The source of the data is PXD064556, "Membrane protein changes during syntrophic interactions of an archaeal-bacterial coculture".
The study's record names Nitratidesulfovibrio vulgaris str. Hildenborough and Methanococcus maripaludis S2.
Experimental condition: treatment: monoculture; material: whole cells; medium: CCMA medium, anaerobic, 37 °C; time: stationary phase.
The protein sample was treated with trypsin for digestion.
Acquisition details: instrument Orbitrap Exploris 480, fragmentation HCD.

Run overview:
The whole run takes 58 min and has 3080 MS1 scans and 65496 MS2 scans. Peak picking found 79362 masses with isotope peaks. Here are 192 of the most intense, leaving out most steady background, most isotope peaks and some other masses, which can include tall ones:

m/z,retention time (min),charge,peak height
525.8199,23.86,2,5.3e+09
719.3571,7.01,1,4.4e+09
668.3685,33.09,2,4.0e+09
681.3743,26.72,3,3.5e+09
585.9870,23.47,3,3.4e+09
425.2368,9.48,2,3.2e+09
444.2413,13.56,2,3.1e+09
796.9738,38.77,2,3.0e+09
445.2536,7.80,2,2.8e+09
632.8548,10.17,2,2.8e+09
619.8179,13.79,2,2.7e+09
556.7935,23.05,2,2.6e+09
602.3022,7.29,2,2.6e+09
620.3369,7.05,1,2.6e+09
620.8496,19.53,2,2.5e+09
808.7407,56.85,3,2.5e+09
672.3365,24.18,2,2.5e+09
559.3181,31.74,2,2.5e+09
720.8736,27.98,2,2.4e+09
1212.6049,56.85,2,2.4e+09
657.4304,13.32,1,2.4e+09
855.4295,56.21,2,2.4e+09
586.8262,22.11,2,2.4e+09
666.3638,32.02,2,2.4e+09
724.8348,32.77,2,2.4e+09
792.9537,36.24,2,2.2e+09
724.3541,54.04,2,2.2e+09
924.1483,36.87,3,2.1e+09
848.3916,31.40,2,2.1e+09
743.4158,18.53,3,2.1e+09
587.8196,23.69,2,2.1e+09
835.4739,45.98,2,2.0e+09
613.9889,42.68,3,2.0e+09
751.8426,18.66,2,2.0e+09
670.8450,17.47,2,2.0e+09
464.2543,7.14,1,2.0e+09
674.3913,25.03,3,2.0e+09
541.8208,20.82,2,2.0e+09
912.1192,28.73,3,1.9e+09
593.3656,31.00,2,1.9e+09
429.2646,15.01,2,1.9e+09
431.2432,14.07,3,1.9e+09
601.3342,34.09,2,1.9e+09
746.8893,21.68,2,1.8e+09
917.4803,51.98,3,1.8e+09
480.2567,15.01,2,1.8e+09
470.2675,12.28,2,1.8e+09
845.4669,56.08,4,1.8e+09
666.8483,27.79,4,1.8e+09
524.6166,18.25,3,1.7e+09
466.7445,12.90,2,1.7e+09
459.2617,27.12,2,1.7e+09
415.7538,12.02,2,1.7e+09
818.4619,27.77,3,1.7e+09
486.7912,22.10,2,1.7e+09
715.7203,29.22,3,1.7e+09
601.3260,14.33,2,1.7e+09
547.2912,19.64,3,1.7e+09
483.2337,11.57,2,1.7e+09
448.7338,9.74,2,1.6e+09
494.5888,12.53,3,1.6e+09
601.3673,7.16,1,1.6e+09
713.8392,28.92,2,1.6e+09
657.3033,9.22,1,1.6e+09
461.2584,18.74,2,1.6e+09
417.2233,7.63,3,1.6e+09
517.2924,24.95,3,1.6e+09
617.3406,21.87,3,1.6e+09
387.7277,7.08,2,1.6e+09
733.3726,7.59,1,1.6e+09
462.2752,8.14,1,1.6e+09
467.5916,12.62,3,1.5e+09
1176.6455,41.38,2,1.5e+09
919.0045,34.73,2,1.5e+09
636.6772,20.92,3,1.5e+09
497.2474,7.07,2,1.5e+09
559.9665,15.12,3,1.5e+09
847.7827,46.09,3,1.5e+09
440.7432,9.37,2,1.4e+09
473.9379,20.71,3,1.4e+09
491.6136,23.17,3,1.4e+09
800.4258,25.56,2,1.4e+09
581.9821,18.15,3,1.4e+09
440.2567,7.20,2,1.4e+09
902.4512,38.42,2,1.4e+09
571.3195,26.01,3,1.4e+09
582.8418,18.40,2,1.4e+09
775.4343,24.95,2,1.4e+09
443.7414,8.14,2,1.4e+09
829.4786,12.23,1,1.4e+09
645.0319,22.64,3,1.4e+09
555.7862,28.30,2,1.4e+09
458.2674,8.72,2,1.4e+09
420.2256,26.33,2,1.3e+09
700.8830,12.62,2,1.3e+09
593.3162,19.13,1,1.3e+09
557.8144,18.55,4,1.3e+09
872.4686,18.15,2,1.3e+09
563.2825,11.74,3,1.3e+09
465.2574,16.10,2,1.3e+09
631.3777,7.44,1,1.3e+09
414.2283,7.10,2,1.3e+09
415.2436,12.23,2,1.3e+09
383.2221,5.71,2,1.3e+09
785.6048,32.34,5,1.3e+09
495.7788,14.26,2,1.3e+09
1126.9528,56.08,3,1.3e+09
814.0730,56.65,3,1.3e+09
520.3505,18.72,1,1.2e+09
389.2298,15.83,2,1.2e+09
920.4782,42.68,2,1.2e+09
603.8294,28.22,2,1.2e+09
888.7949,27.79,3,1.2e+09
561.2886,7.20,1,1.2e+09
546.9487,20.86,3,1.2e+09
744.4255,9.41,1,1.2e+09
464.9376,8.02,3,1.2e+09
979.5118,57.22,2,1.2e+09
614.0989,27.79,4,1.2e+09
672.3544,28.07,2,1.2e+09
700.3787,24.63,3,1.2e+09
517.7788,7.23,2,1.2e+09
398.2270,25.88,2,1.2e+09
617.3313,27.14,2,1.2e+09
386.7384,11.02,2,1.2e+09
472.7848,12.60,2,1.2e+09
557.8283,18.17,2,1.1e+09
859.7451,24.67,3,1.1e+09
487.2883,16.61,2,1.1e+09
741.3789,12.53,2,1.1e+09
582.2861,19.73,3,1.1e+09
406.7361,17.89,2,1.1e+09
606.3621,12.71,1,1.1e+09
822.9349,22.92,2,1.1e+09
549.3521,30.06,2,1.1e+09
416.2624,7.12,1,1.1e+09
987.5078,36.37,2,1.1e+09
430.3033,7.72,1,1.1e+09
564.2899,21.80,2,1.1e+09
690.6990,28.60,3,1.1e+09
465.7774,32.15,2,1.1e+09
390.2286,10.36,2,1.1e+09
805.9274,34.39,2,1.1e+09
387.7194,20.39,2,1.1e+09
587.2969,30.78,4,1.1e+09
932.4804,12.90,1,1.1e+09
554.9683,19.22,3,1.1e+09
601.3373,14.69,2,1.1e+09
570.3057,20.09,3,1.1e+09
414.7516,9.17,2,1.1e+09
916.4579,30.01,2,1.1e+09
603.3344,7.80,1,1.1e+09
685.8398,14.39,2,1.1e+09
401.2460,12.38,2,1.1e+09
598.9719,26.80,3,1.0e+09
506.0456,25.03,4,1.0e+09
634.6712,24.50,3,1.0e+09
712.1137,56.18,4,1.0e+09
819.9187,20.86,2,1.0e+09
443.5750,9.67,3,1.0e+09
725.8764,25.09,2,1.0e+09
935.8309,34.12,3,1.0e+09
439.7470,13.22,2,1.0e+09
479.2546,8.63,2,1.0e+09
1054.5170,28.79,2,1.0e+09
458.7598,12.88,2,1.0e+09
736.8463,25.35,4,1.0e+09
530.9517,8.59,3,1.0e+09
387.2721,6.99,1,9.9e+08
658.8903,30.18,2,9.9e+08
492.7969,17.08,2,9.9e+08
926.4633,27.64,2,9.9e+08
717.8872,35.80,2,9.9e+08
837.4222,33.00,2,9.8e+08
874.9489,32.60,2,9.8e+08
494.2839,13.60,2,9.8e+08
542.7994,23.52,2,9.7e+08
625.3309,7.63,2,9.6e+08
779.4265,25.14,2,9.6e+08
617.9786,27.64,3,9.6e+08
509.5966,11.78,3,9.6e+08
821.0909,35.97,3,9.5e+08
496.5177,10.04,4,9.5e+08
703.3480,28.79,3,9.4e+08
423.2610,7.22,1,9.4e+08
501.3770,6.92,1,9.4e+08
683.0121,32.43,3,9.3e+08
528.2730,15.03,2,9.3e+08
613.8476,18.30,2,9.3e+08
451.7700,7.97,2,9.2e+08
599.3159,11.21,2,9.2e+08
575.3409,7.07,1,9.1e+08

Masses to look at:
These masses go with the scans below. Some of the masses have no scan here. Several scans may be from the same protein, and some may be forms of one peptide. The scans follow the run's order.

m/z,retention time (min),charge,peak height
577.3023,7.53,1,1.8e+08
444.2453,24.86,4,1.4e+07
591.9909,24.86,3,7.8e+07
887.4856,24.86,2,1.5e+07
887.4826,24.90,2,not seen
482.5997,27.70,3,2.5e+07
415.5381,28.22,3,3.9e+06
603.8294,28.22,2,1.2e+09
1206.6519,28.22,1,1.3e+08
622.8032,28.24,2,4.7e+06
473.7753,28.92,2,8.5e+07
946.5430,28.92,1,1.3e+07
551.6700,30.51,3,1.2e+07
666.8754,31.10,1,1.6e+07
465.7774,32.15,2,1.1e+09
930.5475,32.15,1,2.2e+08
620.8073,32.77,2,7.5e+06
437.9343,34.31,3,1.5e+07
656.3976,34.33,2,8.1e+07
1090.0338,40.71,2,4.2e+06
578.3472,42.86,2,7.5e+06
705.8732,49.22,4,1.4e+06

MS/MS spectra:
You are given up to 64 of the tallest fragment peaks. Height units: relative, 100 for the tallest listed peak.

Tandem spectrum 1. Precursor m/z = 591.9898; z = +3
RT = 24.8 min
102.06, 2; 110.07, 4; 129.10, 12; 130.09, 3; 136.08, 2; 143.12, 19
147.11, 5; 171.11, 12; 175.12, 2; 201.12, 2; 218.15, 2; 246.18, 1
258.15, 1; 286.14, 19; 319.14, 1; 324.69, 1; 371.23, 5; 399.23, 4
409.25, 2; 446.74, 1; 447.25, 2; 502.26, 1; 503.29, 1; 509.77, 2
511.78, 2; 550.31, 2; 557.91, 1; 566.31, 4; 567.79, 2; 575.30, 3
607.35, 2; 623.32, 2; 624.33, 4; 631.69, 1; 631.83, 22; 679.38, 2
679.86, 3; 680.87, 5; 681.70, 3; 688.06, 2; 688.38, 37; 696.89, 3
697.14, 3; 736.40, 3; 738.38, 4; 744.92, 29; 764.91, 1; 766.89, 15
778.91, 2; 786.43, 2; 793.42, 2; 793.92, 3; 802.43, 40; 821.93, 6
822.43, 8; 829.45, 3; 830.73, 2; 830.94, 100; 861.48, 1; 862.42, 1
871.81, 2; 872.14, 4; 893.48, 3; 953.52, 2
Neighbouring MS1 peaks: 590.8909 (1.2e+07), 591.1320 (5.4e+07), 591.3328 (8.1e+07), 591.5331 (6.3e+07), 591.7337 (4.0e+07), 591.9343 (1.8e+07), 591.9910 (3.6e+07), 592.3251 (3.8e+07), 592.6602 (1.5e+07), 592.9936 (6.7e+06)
Fragment ions:
147.11,y1+
218.15,y2+
503.29,y4+
862.42,y7+
509.77,y8++
566.31,y9++
631.83,y10++
688.38,y11++
744.92,y12++
802.43,y13++
830.94,y14++
171.11,b2+
286.14,b3+
399.23,b4+
778.91,b13++
129.10,y1-H2O+
130.09,y1-NH3+
201.12,y2-NH3+
623.32,y10-NH3++
679.86,y11-NH3++
736.40,y12-NH3++
793.42,y13-H2O++
793.92,y13-NH3++
821.93,y14-H2O++
822.43,y14-NH3++
143.12,a2+
258.15,a3+
371.23,a4+
102.06,immonium E
Top hit: LGDLIMLRETEREAK (confidence 0.99)
From: Small ribosomal subunit protein eS28 (rps28e, Q6LZI8)

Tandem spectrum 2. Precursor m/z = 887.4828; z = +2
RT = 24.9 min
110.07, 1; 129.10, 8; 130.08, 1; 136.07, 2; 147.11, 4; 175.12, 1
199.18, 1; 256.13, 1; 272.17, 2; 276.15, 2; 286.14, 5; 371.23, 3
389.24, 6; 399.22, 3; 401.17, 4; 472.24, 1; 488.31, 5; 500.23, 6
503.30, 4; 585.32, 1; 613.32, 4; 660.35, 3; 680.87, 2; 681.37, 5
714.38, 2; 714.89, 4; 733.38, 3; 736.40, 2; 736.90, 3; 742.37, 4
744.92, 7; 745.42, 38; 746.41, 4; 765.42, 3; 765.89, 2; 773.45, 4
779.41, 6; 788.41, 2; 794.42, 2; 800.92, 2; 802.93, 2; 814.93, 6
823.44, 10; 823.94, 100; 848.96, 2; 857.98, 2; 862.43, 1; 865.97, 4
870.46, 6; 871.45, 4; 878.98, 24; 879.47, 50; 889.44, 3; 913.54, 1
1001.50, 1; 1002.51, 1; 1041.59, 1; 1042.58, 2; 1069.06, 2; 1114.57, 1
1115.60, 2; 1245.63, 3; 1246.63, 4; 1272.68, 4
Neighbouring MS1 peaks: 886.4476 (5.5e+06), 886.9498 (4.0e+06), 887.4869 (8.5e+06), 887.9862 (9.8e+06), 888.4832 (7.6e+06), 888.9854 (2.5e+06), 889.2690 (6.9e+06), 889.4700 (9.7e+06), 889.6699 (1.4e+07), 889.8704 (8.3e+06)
Same neutral mass as scan 1, in a different charge state and at about the same time. The peaks in common include scan 1's b3+, b4+, y1+, y4+, y7+ and y12++.
Fragment ions:
147.11,y1+
503.30,y4+
733.38,y6+
862.43,y7+
744.92,y12++
286.14,b3+
399.22,b4+
1041.59,b9+
714.38,b12++
129.10,y1-H2O+
130.08,y1-NH3+
1001.50,y8-NH3+
1114.57,y9-NH3+
1245.63,y10-NH3+
736.40,y12-NH3++
371.23,a4+
878.98,precursor-NH3++
736.90,y12-NH3++ isotope
1002.51,y8-NH3+ isotope
1042.58,b9+ isotope
1246.63,y10-NH3+ isotope
Top hit: LGDLIMLRETEREAK (confidence 0.99)
From: Small ribosomal subunit protein eS28 (rps28e, Q6LZI8)

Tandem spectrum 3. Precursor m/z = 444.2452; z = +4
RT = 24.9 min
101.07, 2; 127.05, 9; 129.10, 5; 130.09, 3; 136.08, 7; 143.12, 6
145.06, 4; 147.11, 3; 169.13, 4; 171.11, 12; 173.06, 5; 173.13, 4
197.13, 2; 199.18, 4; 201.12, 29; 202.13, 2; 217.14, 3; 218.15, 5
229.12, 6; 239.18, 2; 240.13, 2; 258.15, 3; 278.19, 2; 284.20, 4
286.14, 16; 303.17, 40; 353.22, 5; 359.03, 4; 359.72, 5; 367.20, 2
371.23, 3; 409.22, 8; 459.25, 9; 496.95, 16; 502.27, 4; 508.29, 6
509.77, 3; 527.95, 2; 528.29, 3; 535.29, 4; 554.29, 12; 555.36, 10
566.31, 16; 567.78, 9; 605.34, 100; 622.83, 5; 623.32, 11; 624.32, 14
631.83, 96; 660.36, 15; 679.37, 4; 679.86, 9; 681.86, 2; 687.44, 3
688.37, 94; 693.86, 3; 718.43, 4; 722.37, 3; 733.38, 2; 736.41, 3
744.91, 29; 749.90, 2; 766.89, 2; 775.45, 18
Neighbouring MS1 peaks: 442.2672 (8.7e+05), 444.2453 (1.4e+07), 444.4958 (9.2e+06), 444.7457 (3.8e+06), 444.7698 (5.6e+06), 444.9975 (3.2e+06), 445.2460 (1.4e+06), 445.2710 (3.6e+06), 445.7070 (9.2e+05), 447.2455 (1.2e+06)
Same neutral mass as scan 2, in a different charge state and at about the same time. Recurring here: that scan's b3+, y1+, y6+ and y12++.
Fragment ions:
147.11,y1+
218.15,y2+
733.38,y6+
367.20,y6++
509.77,y8++
566.31,y9++
631.83,y10++
688.37,y11++
459.25,y11+++
744.91,y12++
496.95,y12+++
535.29,y13+++
554.29,y14+++
171.11,b2+
286.14,b3+
129.10,y1-H2O+
130.09,y1-NH3+
201.12,y2-NH3+
622.83,y10-H2O++
623.32,y10-NH3++
679.37,y11-H2O++
679.86,y11-NH3++
736.41,y12-NH3++
143.12,a2+
258.15,a3+
145.06,internal-GD-CO
173.06,internal-GD
229.12,internal-DL
202.13,y2-NH3+ isotope
Top hit: LGDLIMLRETEREAK (confidence 0.99)
From: Small ribosomal subunit protein eS28 (rps28e, Q6LZI8)

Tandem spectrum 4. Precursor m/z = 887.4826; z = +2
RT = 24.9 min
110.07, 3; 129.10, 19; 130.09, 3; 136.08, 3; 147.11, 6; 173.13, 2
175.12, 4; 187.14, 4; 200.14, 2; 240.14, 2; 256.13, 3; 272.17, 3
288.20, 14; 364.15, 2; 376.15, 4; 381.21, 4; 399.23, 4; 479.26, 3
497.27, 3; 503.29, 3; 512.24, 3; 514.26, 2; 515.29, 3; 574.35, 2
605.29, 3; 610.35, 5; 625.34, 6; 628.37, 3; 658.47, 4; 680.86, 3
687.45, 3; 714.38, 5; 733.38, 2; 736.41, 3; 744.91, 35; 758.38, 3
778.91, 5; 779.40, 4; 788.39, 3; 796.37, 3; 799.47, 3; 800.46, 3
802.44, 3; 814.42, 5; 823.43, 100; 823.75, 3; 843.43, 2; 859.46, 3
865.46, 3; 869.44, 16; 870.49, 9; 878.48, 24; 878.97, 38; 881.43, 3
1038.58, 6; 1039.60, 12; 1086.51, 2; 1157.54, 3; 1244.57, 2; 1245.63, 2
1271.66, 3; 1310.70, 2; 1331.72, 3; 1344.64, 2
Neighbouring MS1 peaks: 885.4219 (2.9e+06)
Same precursor as scan 2 and at about the same time. Shared peaks include scan 2's b4+, b12++, y1+, y4+, y6+ and y12++.
Fragment ions:
147.11,y1+
503.29,y4+
733.38,y6+
744.91,y12++
802.44,y13++
399.23,b4+
1271.66,b11+
714.38,b12++
778.91,b13++
814.42,b14++
129.10,y1-H2O+
130.09,y1-NH3+
1245.63,y10-NH3+
736.41,y12-NH3++
381.21,b4-H2O+
625.34,b6-H2O+
878.48,precursor-H2O++
878.97,precursor-NH3++
Top hit: LGDLIMLRETEREAK (confidence 0.99)
From: Small ribosomal subunit protein eS28 (rps28e, Q6LZI8)

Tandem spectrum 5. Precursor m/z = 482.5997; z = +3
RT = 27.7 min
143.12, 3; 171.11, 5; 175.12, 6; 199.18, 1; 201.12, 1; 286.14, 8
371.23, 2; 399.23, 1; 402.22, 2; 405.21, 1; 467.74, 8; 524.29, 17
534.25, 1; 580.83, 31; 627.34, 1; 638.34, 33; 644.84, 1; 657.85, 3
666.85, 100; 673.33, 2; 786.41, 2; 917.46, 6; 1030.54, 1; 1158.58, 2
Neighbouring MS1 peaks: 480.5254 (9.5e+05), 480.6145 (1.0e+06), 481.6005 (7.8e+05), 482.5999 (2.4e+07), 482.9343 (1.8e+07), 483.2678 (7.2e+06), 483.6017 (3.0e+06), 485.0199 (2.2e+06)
Compared with scan 1, the neutral mass is about 328.17 Da lighter. The peaks in common include scan 1's b2+, b3+ and b4+. Shifted by that mass, divided by the ion's charge: that scan's y4+ to 175.12 (y1+ here), y7+ to 534.25 (y4+ here), y9++ to 402.22 (y6++ here), y10++ to 467.74 (y7++ here), y11++ to 524.29 (y8++ here).
Fragment ions:
175.12,y1+
405.21,y3+
534.25,y4+
402.22,y6++
467.74,y7++
524.29,y8++
580.83,y9++
638.34,y10++
666.85,y11++
171.11,b2+
286.14,b3+
399.23,b4+
673.33,y5-NH3+
786.41,y6-NH3+
917.46,y7-NH3+
1030.54,y8-NH3+
657.85,y11-H2O++
143.12,a2+
371.23,a4+
Top hit: LGDLIMLRETER (confidence 0.99)
From: Small ribosomal subunit protein eS28 (rps28e, Q6LZI8)

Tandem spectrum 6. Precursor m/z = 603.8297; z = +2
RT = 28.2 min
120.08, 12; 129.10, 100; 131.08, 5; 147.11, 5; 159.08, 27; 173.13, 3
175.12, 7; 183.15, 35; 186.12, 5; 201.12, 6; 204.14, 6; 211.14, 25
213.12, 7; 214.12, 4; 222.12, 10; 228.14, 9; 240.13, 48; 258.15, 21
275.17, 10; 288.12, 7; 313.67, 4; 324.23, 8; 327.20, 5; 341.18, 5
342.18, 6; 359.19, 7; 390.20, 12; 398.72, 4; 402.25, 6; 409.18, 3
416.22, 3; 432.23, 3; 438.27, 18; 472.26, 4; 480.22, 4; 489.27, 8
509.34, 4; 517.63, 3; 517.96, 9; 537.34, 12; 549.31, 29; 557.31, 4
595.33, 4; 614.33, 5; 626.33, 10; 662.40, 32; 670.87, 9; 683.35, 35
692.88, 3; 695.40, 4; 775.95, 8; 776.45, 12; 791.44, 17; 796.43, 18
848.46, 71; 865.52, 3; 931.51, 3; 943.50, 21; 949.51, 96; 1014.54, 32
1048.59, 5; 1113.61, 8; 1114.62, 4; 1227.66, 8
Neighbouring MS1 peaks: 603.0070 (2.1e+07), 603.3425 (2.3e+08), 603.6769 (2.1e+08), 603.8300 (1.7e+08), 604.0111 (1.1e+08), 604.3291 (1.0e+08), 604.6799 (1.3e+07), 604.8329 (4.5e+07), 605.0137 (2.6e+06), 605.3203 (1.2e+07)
Fragment ions:
175.12,y1+
402.25,y3+
549.31,y4+
662.40,y5+
791.44,y6+
848.46,y7+
949.51,y8+
1048.59,y9+
159.08,b2+
258.15,b3+
359.19,b4+
416.22,b5+
931.51,y8-H2O+
240.13,b3-H2O+
341.18,b4-H2O+
131.08,a2+
173.13,internal-VT-CO
201.12,internal-VT
228.14,internal-QV
288.12,internal-TGE
120.08,immonium F
Top hit: TGVTGEIFQVR (confidence 0.99)
From: Small ribosomal subunit protein eS28 (rps28e, Q6LZI8)

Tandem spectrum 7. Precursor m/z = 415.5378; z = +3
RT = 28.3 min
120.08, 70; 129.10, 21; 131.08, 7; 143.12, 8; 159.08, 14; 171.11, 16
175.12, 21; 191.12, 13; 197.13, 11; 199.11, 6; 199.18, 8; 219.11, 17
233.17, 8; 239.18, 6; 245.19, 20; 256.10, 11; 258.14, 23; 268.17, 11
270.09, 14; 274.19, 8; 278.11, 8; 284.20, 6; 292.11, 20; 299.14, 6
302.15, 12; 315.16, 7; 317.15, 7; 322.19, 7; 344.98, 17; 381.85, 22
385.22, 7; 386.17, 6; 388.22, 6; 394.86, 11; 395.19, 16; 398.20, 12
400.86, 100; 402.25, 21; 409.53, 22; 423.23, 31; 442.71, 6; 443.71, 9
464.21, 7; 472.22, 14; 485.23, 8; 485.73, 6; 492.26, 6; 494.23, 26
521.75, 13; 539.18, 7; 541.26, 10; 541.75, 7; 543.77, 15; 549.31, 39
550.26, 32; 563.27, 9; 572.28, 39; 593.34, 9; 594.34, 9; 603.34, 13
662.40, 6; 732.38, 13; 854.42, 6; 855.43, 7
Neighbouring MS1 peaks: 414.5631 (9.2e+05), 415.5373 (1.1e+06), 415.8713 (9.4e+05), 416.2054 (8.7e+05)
Against scan 6, the neutral mass is about 37.95 Da heavier. The peaks in common include that scan's b2+, b3+, y1+, y3+, y4+ and y5+.
Fragment ions:
175.12,y1+
274.19,y2+
402.25,y3+
549.31,y4+
662.40,y5+
443.71,y7++
494.23,y8++
543.77,y9++
572.28,y10++
381.85,y10+++
159.08,b2+
258.14,b3+
385.22,y3-NH3+
485.23,y8-H2O++
563.27,y10-H2O++
398.20,b5-H2O+
131.08,a2+
409.53,precursor-H2O+++
315.16,internal-GVTG
120.08,immonium F
Top hit: TGVTGEIFQVR, carrying a calcium ion in place of two protons (+37.947 Da) at an undetermined site (confidence 0.90)
From: Small ribosomal subunit protein eS28 (rps28e, Q6LZI8)

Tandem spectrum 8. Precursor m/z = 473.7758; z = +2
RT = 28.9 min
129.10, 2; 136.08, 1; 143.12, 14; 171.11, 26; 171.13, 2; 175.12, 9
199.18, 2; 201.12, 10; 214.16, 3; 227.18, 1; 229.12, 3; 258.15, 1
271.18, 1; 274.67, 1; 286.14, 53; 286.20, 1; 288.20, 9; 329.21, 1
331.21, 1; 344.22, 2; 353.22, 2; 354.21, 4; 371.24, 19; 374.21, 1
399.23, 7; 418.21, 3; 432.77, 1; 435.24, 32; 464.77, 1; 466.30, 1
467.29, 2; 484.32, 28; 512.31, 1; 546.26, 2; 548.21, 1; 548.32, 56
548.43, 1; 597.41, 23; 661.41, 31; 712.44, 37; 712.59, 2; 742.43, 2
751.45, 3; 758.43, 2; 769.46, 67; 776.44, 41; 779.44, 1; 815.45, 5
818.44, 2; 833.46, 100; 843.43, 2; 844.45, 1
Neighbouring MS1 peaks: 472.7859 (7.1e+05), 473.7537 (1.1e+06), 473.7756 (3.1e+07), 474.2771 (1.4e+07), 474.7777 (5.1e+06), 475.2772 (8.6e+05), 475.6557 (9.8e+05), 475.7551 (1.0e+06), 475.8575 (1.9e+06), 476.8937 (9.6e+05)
Relative to scan 5, this peptide measures about 499.24 Da lighter. Shared peaks include scan 5's b2+, b3+, b4+ and y1+. Shifted by that mass, divided by the ion's charge: that scan's y8++ to 274.67 (y4++ here), y9++ to 331.21 (y5++ here).
Fragment ions:
175.12,y1+
288.20,y2+
435.24,y3+
548.32,y4+
274.67,y4++
661.41,y5+
331.21,y5++
776.44,y6+
833.46,y7+
171.11,b2+
286.14,b3+
399.23,b4+
512.31,b5+
271.18,y2-NH3+
418.21,y3-NH3+
484.32,y4-CH4SO+
597.41,y5-CH4SO+
712.44,y6-CH4SO+
758.43,y6-H2O+
769.46,y7-CH4SO+
815.45,y7-H2O+
143.12,a2+
258.15,a3+
464.77,precursor-H2O++
199.18,internal-LI-CO
201.12,internal-DL-CO
227.18,internal-LI
229.12,internal-DL
374.21,internal-LIM[+15.9949]
Top hit: LGDLIM[+15.9949]LR (confidence 0.99)
From: Small ribosomal subunit protein eS28 (rps28e, Q6LZI8)

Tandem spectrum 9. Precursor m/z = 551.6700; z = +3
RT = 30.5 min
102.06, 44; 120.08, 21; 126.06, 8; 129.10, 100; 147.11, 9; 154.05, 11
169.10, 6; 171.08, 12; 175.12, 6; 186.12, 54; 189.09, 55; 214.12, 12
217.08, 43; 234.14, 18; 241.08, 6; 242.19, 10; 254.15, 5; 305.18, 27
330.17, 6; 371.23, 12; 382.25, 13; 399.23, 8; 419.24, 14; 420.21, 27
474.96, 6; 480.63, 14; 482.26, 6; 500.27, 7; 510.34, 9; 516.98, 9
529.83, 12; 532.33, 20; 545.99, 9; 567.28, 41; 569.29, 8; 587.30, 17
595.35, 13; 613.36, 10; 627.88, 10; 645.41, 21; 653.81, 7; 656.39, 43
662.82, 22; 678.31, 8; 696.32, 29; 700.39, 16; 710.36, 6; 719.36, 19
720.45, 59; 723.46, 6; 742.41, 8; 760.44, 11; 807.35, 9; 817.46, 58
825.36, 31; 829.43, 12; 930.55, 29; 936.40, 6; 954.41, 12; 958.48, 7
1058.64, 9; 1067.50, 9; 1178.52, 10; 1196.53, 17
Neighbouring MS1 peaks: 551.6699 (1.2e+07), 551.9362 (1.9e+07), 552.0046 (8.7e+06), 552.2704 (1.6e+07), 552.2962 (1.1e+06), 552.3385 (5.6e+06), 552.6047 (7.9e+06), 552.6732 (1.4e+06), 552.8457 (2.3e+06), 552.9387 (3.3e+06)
Fragment ions:
175.12,y1+
419.24,y3+
532.33,y4+
645.41,y5+
760.44,y6+
817.46,y7+
930.55,y8+
1058.64,y9+
529.83,y9++
627.88,y11++
656.39,y12++
720.45,y13++
480.63,y13+++
214.12,b2+
399.23,b4+
595.35,b6+
723.46,b7+
186.12,a2+
545.99,precursor-NH3+++
254.15,internal-GPV
382.25,internal-VKGP
Top hit: NVKGPVKLGDLIMLR (confidence 0.99)
From: Small ribosomal subunit protein eS28 (rps28e, Q6LZI8)
Apparently also in the isolation window: SEIKELEEEFDASK (3+, m/z 551.94): y1+ 147.11, b2+ 217.08, y2+ 234.14, y3+ 305.18, b3+ 330.17, y4+ 420.21, y5+ 567.28, b5+ 587.30, y6+ 696.32, b6+ 700.39, y7+ 825.36, b7+ 829.43, y8+ 954.41, b8+ 958.48, y9+ 1067.50, y10+ 1196.53

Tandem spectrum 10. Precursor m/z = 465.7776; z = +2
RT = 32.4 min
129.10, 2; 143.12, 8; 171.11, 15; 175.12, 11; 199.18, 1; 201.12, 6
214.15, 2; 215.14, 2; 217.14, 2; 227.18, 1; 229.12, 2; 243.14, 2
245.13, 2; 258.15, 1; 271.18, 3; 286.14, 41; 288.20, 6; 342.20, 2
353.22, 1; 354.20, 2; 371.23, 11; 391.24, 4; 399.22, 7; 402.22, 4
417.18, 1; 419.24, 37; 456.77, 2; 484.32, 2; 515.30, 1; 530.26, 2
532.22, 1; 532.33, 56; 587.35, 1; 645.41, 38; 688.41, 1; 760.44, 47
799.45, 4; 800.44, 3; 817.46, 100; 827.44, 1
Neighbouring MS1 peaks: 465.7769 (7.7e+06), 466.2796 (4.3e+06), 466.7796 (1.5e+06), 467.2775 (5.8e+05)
Compared with scan 8, the neutral mass is about 16.00 Da lighter. Shared peaks include scan 8's b2+, b3+, b4+, y1+ and y2+. Shifted by that mass: scan 8's y3+ to 419.24, y4+ to 532.33, y5+ to 645.41, y6+ to 760.44, y7+ to 817.46.
Fragment ions:
175.12,y1+
288.20,y2+
419.24,y3+
532.33,y4+
645.41,y5+
760.44,y6+
817.46,y7+
171.11,b2+
286.14,b3+
399.22,b4+
271.18,y2-NH3+
402.22,y3-NH3+
515.30,y4-NH3+
799.45,y7-H2O+
800.44,y7-NH3+
143.12,a2+
258.15,a3+
371.23,a4+
456.77,precursor-H2O++
199.18,internal-LI-CO
201.12,internal-DL-CO
217.14,internal-IM-CO
227.18,internal-LI
229.12,internal-DL
245.13,internal-IM
342.20,internal-DLI
Top hit: LGDLIMLR (confidence 0.99)
From: Small ribosomal subunit protein eS28 (rps28e, Q6LZI8)

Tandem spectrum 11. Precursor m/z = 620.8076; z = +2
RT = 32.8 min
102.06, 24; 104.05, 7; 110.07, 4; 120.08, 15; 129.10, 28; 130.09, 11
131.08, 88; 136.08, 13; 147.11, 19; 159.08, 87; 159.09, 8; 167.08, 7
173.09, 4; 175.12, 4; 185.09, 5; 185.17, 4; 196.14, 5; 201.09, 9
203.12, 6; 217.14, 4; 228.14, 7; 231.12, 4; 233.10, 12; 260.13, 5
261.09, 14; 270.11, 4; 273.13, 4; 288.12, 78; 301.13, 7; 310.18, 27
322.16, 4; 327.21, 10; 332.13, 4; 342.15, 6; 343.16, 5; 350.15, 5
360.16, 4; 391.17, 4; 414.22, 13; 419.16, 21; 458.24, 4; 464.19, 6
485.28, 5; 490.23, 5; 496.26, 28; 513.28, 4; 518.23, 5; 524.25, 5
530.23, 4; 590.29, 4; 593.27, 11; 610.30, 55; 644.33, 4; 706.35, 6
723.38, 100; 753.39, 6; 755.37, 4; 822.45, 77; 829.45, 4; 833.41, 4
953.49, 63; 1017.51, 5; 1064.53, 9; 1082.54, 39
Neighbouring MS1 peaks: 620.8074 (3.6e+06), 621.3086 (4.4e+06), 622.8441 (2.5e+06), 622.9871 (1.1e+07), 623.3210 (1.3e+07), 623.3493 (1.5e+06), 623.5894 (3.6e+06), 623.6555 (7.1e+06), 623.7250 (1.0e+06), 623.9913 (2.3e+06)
Fragment ions:
147.11,y1+
310.18,y2+
496.26,y3+
610.30,y4+
723.38,y5+
822.45,y6+
953.49,y7+
1082.54,y8+
159.08,b2+
288.12,b3+
419.16,b4+
518.23,b5+
129.10,y1-H2O+
130.09,y1-NH3+
593.27,y4-NH3+
706.35,y5-NH3+
1064.53,y8-H2O+
270.11,b3-H2O+
131.08,a2+
260.13,a3+
391.17,a4+
490.23,a5+
173.09,internal-AE-CO
201.09,internal-AE
203.12,internal-MV-CO
228.14,internal-LN
231.12,internal-MV
233.10,internal-EM-CO
261.09,internal-EM
273.13,internal-NW-CO
301.13,internal-NW
322.16,internal-WY-CO
327.21,internal-VLN
332.13,internal-AEM
350.15,internal-WY
360.16,internal-EMV
414.22,internal-LNW
458.24,internal-MVLN
464.19,internal-NWY
513.28,internal-VLNW
102.06,immonium E
104.05,immonium M
136.08,immonium Y
159.09,immonium W
Top hit: SAEMVLNWYK (confidence 0.99)
From: Flavoprotein related protein (MMP1167, Q6LY26)

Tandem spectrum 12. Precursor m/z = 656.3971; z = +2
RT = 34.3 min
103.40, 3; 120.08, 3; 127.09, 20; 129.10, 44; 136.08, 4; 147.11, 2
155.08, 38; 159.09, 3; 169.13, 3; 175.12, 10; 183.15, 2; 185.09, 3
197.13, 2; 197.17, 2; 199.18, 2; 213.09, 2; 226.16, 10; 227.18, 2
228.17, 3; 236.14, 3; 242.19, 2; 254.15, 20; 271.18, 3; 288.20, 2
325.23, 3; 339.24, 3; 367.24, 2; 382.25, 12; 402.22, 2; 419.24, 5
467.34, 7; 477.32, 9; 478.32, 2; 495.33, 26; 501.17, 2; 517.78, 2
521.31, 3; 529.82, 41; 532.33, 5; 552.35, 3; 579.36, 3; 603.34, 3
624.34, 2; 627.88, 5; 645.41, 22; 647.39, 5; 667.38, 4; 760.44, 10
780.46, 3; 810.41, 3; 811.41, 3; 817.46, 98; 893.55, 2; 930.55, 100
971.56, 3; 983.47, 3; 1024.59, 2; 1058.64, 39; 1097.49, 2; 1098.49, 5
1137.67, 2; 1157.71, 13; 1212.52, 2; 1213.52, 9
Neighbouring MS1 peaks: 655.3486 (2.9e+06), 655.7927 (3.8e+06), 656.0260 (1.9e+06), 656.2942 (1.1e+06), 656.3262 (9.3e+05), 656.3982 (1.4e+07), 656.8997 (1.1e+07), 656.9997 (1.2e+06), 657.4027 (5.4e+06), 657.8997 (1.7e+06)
Compared with scan 9, this peptide measures about 341.21 Da lighter. Recurring here: that scan's y4+, y5+, y6+, y7+, y8+, y9+, y9++ and y11++. Moved by the same mass: scan 9's b6+ to 254.15 (b3+ here), b7+ to 382.25 (b4+ here).
Fragment ions:
175.12,y1+
288.20,y2+
419.24,y3+
532.33,y4+
645.41,y5+
760.44,y6+
817.46,y7+
930.55,y8+
1058.64,y9+
529.82,y9++
1157.71,y10+
579.36,y10++
627.88,y11++
155.08,b2+
254.15,b3+
382.25,b4+
495.33,b5+
552.35,b6+
667.38,b7+
780.46,b8+
893.55,b9+
1024.59,b10+
1137.67,b11+
271.18,y2-NH3+
402.22,y3-NH3+
521.31,y9-NH3++
236.14,b3-H2O+
477.32,b5-H2O+
127.09,a2+
226.16,a3+
467.34,a5+
647.39,precursor-H2O++
169.13,internal-PV-CO
197.13,internal-PV
199.18,internal-LI-CO
227.18,internal-LI
228.17,internal-VK
242.19,internal-KL
325.23,internal-PVK
Top hit: GPVKLGDLIMLR (confidence 0.99)
From: Small ribosomal subunit protein eS28 (rps28e, Q6LZI8)

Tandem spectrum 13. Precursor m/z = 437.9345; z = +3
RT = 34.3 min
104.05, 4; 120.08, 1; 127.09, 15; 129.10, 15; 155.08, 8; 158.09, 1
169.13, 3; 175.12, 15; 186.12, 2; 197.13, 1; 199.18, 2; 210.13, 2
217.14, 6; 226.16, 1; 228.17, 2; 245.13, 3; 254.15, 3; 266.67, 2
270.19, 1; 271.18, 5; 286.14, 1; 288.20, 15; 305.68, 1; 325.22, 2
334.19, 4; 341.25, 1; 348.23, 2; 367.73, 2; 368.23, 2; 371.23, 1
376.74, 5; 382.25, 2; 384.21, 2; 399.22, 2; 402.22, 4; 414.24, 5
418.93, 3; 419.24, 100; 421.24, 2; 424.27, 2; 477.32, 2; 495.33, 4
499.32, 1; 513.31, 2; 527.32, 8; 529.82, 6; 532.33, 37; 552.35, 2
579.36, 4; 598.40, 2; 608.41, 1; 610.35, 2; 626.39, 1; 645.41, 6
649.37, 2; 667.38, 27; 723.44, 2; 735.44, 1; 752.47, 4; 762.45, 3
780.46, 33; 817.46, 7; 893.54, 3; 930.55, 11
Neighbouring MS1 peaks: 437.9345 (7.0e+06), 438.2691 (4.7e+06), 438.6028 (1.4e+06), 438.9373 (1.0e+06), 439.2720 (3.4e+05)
Same neutral mass as scan 12, in a different charge state and at about the same time. The peaks in common include scan 12's y2+, y3+, y4+, y5+, y7+, y8+, y9++ and y10++.
Fragment ions:
175.12,y1+
288.20,y2+
419.24,y3+
210.13,y3++
532.33,y4+
266.67,y4++
645.41,y5+
817.46,y7+
930.55,y8+
529.82,y9++
579.36,y10++
418.93,y11+++
155.08,b2+
254.15,b3+
382.25,b4+
495.33,b5+
552.35,b6+
667.38,b7+
334.19,b7++
780.46,b8+
893.54,b9+
158.09,y1-NH3+
271.18,y2-NH3+
402.22,y3-NH3+
477.32,b5-H2O+
649.37,b7-H2O+
762.45,b8-H2O+
127.09,a2+
226.16,a3+
752.47,a8+
169.13,internal-PV-CO
197.13,internal-PV
217.14,internal-IM-CO
228.17,internal-VK
245.13,internal-IM
286.14,internal-LGD
325.22,internal-PVK
341.25,internal-VKL
399.22,internal-LGDL
414.24,internal-KLGD
610.35,internal-PVKLGD
104.05,immonium M
Top hit: GPVKLGDLIMLR (confidence 0.99)
From: Small ribosomal subunit protein eS28 (rps28e, Q6LZI8)

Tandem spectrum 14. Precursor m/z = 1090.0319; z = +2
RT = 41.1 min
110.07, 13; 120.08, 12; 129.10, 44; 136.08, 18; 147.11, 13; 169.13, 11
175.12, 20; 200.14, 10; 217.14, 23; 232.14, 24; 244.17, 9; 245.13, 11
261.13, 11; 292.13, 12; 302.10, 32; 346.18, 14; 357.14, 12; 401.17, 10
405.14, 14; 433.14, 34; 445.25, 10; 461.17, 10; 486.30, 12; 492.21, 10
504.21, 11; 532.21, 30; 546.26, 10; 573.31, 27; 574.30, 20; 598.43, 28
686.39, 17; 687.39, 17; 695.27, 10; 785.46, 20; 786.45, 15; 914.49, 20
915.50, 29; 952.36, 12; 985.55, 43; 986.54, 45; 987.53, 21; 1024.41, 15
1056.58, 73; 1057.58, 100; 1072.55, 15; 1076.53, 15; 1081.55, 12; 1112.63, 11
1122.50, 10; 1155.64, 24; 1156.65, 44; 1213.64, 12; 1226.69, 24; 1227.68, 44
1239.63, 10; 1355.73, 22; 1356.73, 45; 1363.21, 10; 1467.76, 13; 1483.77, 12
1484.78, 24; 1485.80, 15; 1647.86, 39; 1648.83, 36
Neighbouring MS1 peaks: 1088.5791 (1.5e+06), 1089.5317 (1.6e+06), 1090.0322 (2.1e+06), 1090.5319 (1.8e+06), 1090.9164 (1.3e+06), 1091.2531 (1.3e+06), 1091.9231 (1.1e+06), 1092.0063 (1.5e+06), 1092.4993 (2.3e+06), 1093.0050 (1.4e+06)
Fragment ions:
175.12,y1+
232.14,y2+
346.18,y3+
445.25,y4+
574.30,y5+
687.39,y6+
786.45,y7+
915.50,y8+
986.54,y9+
1057.58,y10+
1156.65,y11+
1227.68,y12+
1356.73,y13+
1484.78,y14+
1647.86,y15+
302.10,b3+
433.14,b4+
532.21,b5+
695.27,b6+
952.36,b8+
1122.50,b10+
1467.76,y14-NH3+
504.21,a5+
292.13,internal-YQ
492.21,internal-YQEA
136.08,immonium Y
Top hit: ADDMVYQEAVAAEVIQ[+0.9840]VNGR (confidence 0.90)
From: Small ribosomal subunit protein eS28 (rps28e, Q6LZI8)

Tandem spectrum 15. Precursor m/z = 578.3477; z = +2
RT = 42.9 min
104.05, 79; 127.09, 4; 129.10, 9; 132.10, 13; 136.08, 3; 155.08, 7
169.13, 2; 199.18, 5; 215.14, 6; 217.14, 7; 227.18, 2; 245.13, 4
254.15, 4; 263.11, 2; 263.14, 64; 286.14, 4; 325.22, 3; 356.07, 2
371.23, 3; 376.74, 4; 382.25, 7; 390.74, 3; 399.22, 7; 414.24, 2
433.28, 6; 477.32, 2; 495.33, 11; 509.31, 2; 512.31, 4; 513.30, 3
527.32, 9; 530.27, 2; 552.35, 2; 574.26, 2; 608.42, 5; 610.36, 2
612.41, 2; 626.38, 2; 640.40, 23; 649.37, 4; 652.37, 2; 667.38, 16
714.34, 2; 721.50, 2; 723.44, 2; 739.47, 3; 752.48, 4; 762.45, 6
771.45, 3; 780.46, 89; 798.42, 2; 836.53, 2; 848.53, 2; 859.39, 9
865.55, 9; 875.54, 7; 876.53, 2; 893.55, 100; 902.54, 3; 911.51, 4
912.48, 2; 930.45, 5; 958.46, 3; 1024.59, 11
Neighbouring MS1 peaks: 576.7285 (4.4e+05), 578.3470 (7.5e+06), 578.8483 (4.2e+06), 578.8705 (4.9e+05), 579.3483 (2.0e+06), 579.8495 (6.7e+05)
Relative to scan 12, this peptide measures about 156.10 Da lighter. The peaks in common include scan 12's b3+, b4+, b5+, b6+, b7+, b8+, b9+ and b10+. Shifted by that mass: scan 12's y2+ to 132.10 (y1+ here), y3+ to 263.14 (y2+ here), y9+ to 902.54 (y8+ here).
Fragment ions:
132.10,y1+
263.14,y2+
902.54,y8+
155.08,b2+
254.15,b3+
382.25,b4+
495.33,b5+
552.35,b6+
667.38,b7+
780.46,b8+
390.74,b8++
893.55,b9+
1024.59,b10+
245.13,y2-H2O+
477.32,b5-H2O+
649.37,b7-H2O+
762.45,b8-H2O+
875.54,b9-H2O+
127.09,a2+
865.55,a9+
199.18,internal-LI-CO
227.18,internal-LI
286.14,internal-LGD
325.22,internal-PVK
399.22,internal-LGDL
414.24,internal-KLGD
610.36,internal-PVKLGD
104.05,immonium M
Top hit: GPVKLGDLIML (confidence 0.99)
From: Small ribosomal subunit protein eS28 (rps28e, Q6LZI8)

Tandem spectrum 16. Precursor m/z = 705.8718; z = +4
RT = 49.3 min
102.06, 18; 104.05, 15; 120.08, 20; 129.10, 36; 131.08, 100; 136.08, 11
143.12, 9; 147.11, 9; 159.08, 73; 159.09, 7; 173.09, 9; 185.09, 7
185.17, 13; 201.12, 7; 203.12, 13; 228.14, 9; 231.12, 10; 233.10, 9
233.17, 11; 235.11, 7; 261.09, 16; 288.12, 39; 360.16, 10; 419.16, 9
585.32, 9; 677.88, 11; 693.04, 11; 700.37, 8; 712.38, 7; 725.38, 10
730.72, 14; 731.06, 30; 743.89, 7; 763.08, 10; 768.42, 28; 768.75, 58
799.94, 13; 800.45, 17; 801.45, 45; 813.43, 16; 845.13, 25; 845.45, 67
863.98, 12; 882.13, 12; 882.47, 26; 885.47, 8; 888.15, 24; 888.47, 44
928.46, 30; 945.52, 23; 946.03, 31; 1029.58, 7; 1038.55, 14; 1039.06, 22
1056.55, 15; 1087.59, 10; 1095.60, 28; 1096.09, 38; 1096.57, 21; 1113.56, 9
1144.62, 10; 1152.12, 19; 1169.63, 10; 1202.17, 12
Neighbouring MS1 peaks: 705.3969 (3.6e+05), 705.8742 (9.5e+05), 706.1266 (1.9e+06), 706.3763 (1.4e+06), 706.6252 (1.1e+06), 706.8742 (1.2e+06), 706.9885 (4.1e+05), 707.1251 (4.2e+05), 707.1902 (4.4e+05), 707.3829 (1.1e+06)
Compared with scan 11, the neutral mass is about 1579.86 Da heavier. Recurring here: that scan's b2+, b3+ and b4+.
Fragment ions:
712.38,y5+
813.43,y6+
928.46,y7+
1056.55,y8+
1169.63,y9+
585.32,y9++
677.88,y11++
799.94,y13++
863.98,y14++
945.52,y15++
1038.55,y16++
1095.60,y17++
730.72,y17+++
1152.12,y18++
768.42,y18+++
801.45,y19+++
845.13,y20+++
888.15,y21+++
159.08,b2+
288.12,b3+
419.16,b4+
131.08,a2+
203.12,internal-MV-CO
228.14,internal-LN
231.12,internal-MV
233.10,internal-EM-CO
261.09,internal-EM
360.16,internal-EMV
102.06,immonium E
104.05,immonium M
120.08,immonium F
136.08,immonium Y
159.09,immonium W
731.06,y17+++ isotope
768.75,y18+++ isotope
800.45,y13++ isotope
946.03,y15++ isotope
1039.06,y16++ isotope
Top hit: SAEMVLNWYKLMGKLKDTFYNIR (confidence 0.99)
From: Flavoprotein related protein (MMP1167, Q6LY26)

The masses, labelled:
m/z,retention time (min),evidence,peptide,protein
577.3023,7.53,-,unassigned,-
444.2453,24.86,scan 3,LGDLIMLRETEREAK,rps28e
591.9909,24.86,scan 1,LGDLIMLRETEREAK,rps28e
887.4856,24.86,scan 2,LGDLIMLRETEREAK,rps28e
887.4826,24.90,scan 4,LGDLIMLRETEREAK,rps28e
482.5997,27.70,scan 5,LGDLIMLRETER,rps28e
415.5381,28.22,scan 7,TGVTGEIFQVR with a calcium ion in place of two protons (+37.947 Da) (unlocalised),rps28e
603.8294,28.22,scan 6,TGVTGEIFQVR,rps28e
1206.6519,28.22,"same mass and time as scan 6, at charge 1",TGVTGEIFQVR,rps28e
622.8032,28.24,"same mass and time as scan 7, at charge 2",TGVTGEIFQVR with a calcium ion in place of two protons (+37.947 Da) (unlocalised),rps28e
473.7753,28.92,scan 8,LGDLIM[+15.9949]LR,rps28e
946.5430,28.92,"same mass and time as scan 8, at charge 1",LGDLIM[+15.9949]LR,rps28e
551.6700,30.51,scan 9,NVKGPVKLGDLIMLR,rps28e
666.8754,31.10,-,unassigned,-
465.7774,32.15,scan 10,LGDLIMLR,rps28e
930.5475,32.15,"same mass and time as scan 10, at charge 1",LGDLIMLR,rps28e
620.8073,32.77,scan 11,SAEMVLNWYK,Flavoprotein related protein (Q6LY26)
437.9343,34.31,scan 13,GPVKLGDLIMLR,rps28e
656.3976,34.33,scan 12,GPVKLGDLIMLR,rps28e
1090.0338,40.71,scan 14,ADDMVYQEAVAAEVIQ[+0.9840]VNGR,rps28e
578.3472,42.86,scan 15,GPVKLGDLIML,rps28e
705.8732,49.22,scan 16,SAEMVLNWYKLMGKLKDTFYNIR,Flavoprotein related protein (Q6LY26)

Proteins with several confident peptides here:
- Scans 1, 2, 3, 4, 5, 6, 7, 8, 9, 10, 12, 13, 14 and 15: 8 peptides of Small ribosomal subunit protein eS28 (rps28e, Q6LZI8). These scans cover residues 2-32 and 48-69 of its 76 residues.
- Scans 11 and 16: 2 peptides of Flavoprotein related protein (MMP1167, Q6LY26). These scans cover residues 41-63 of its 184 residues.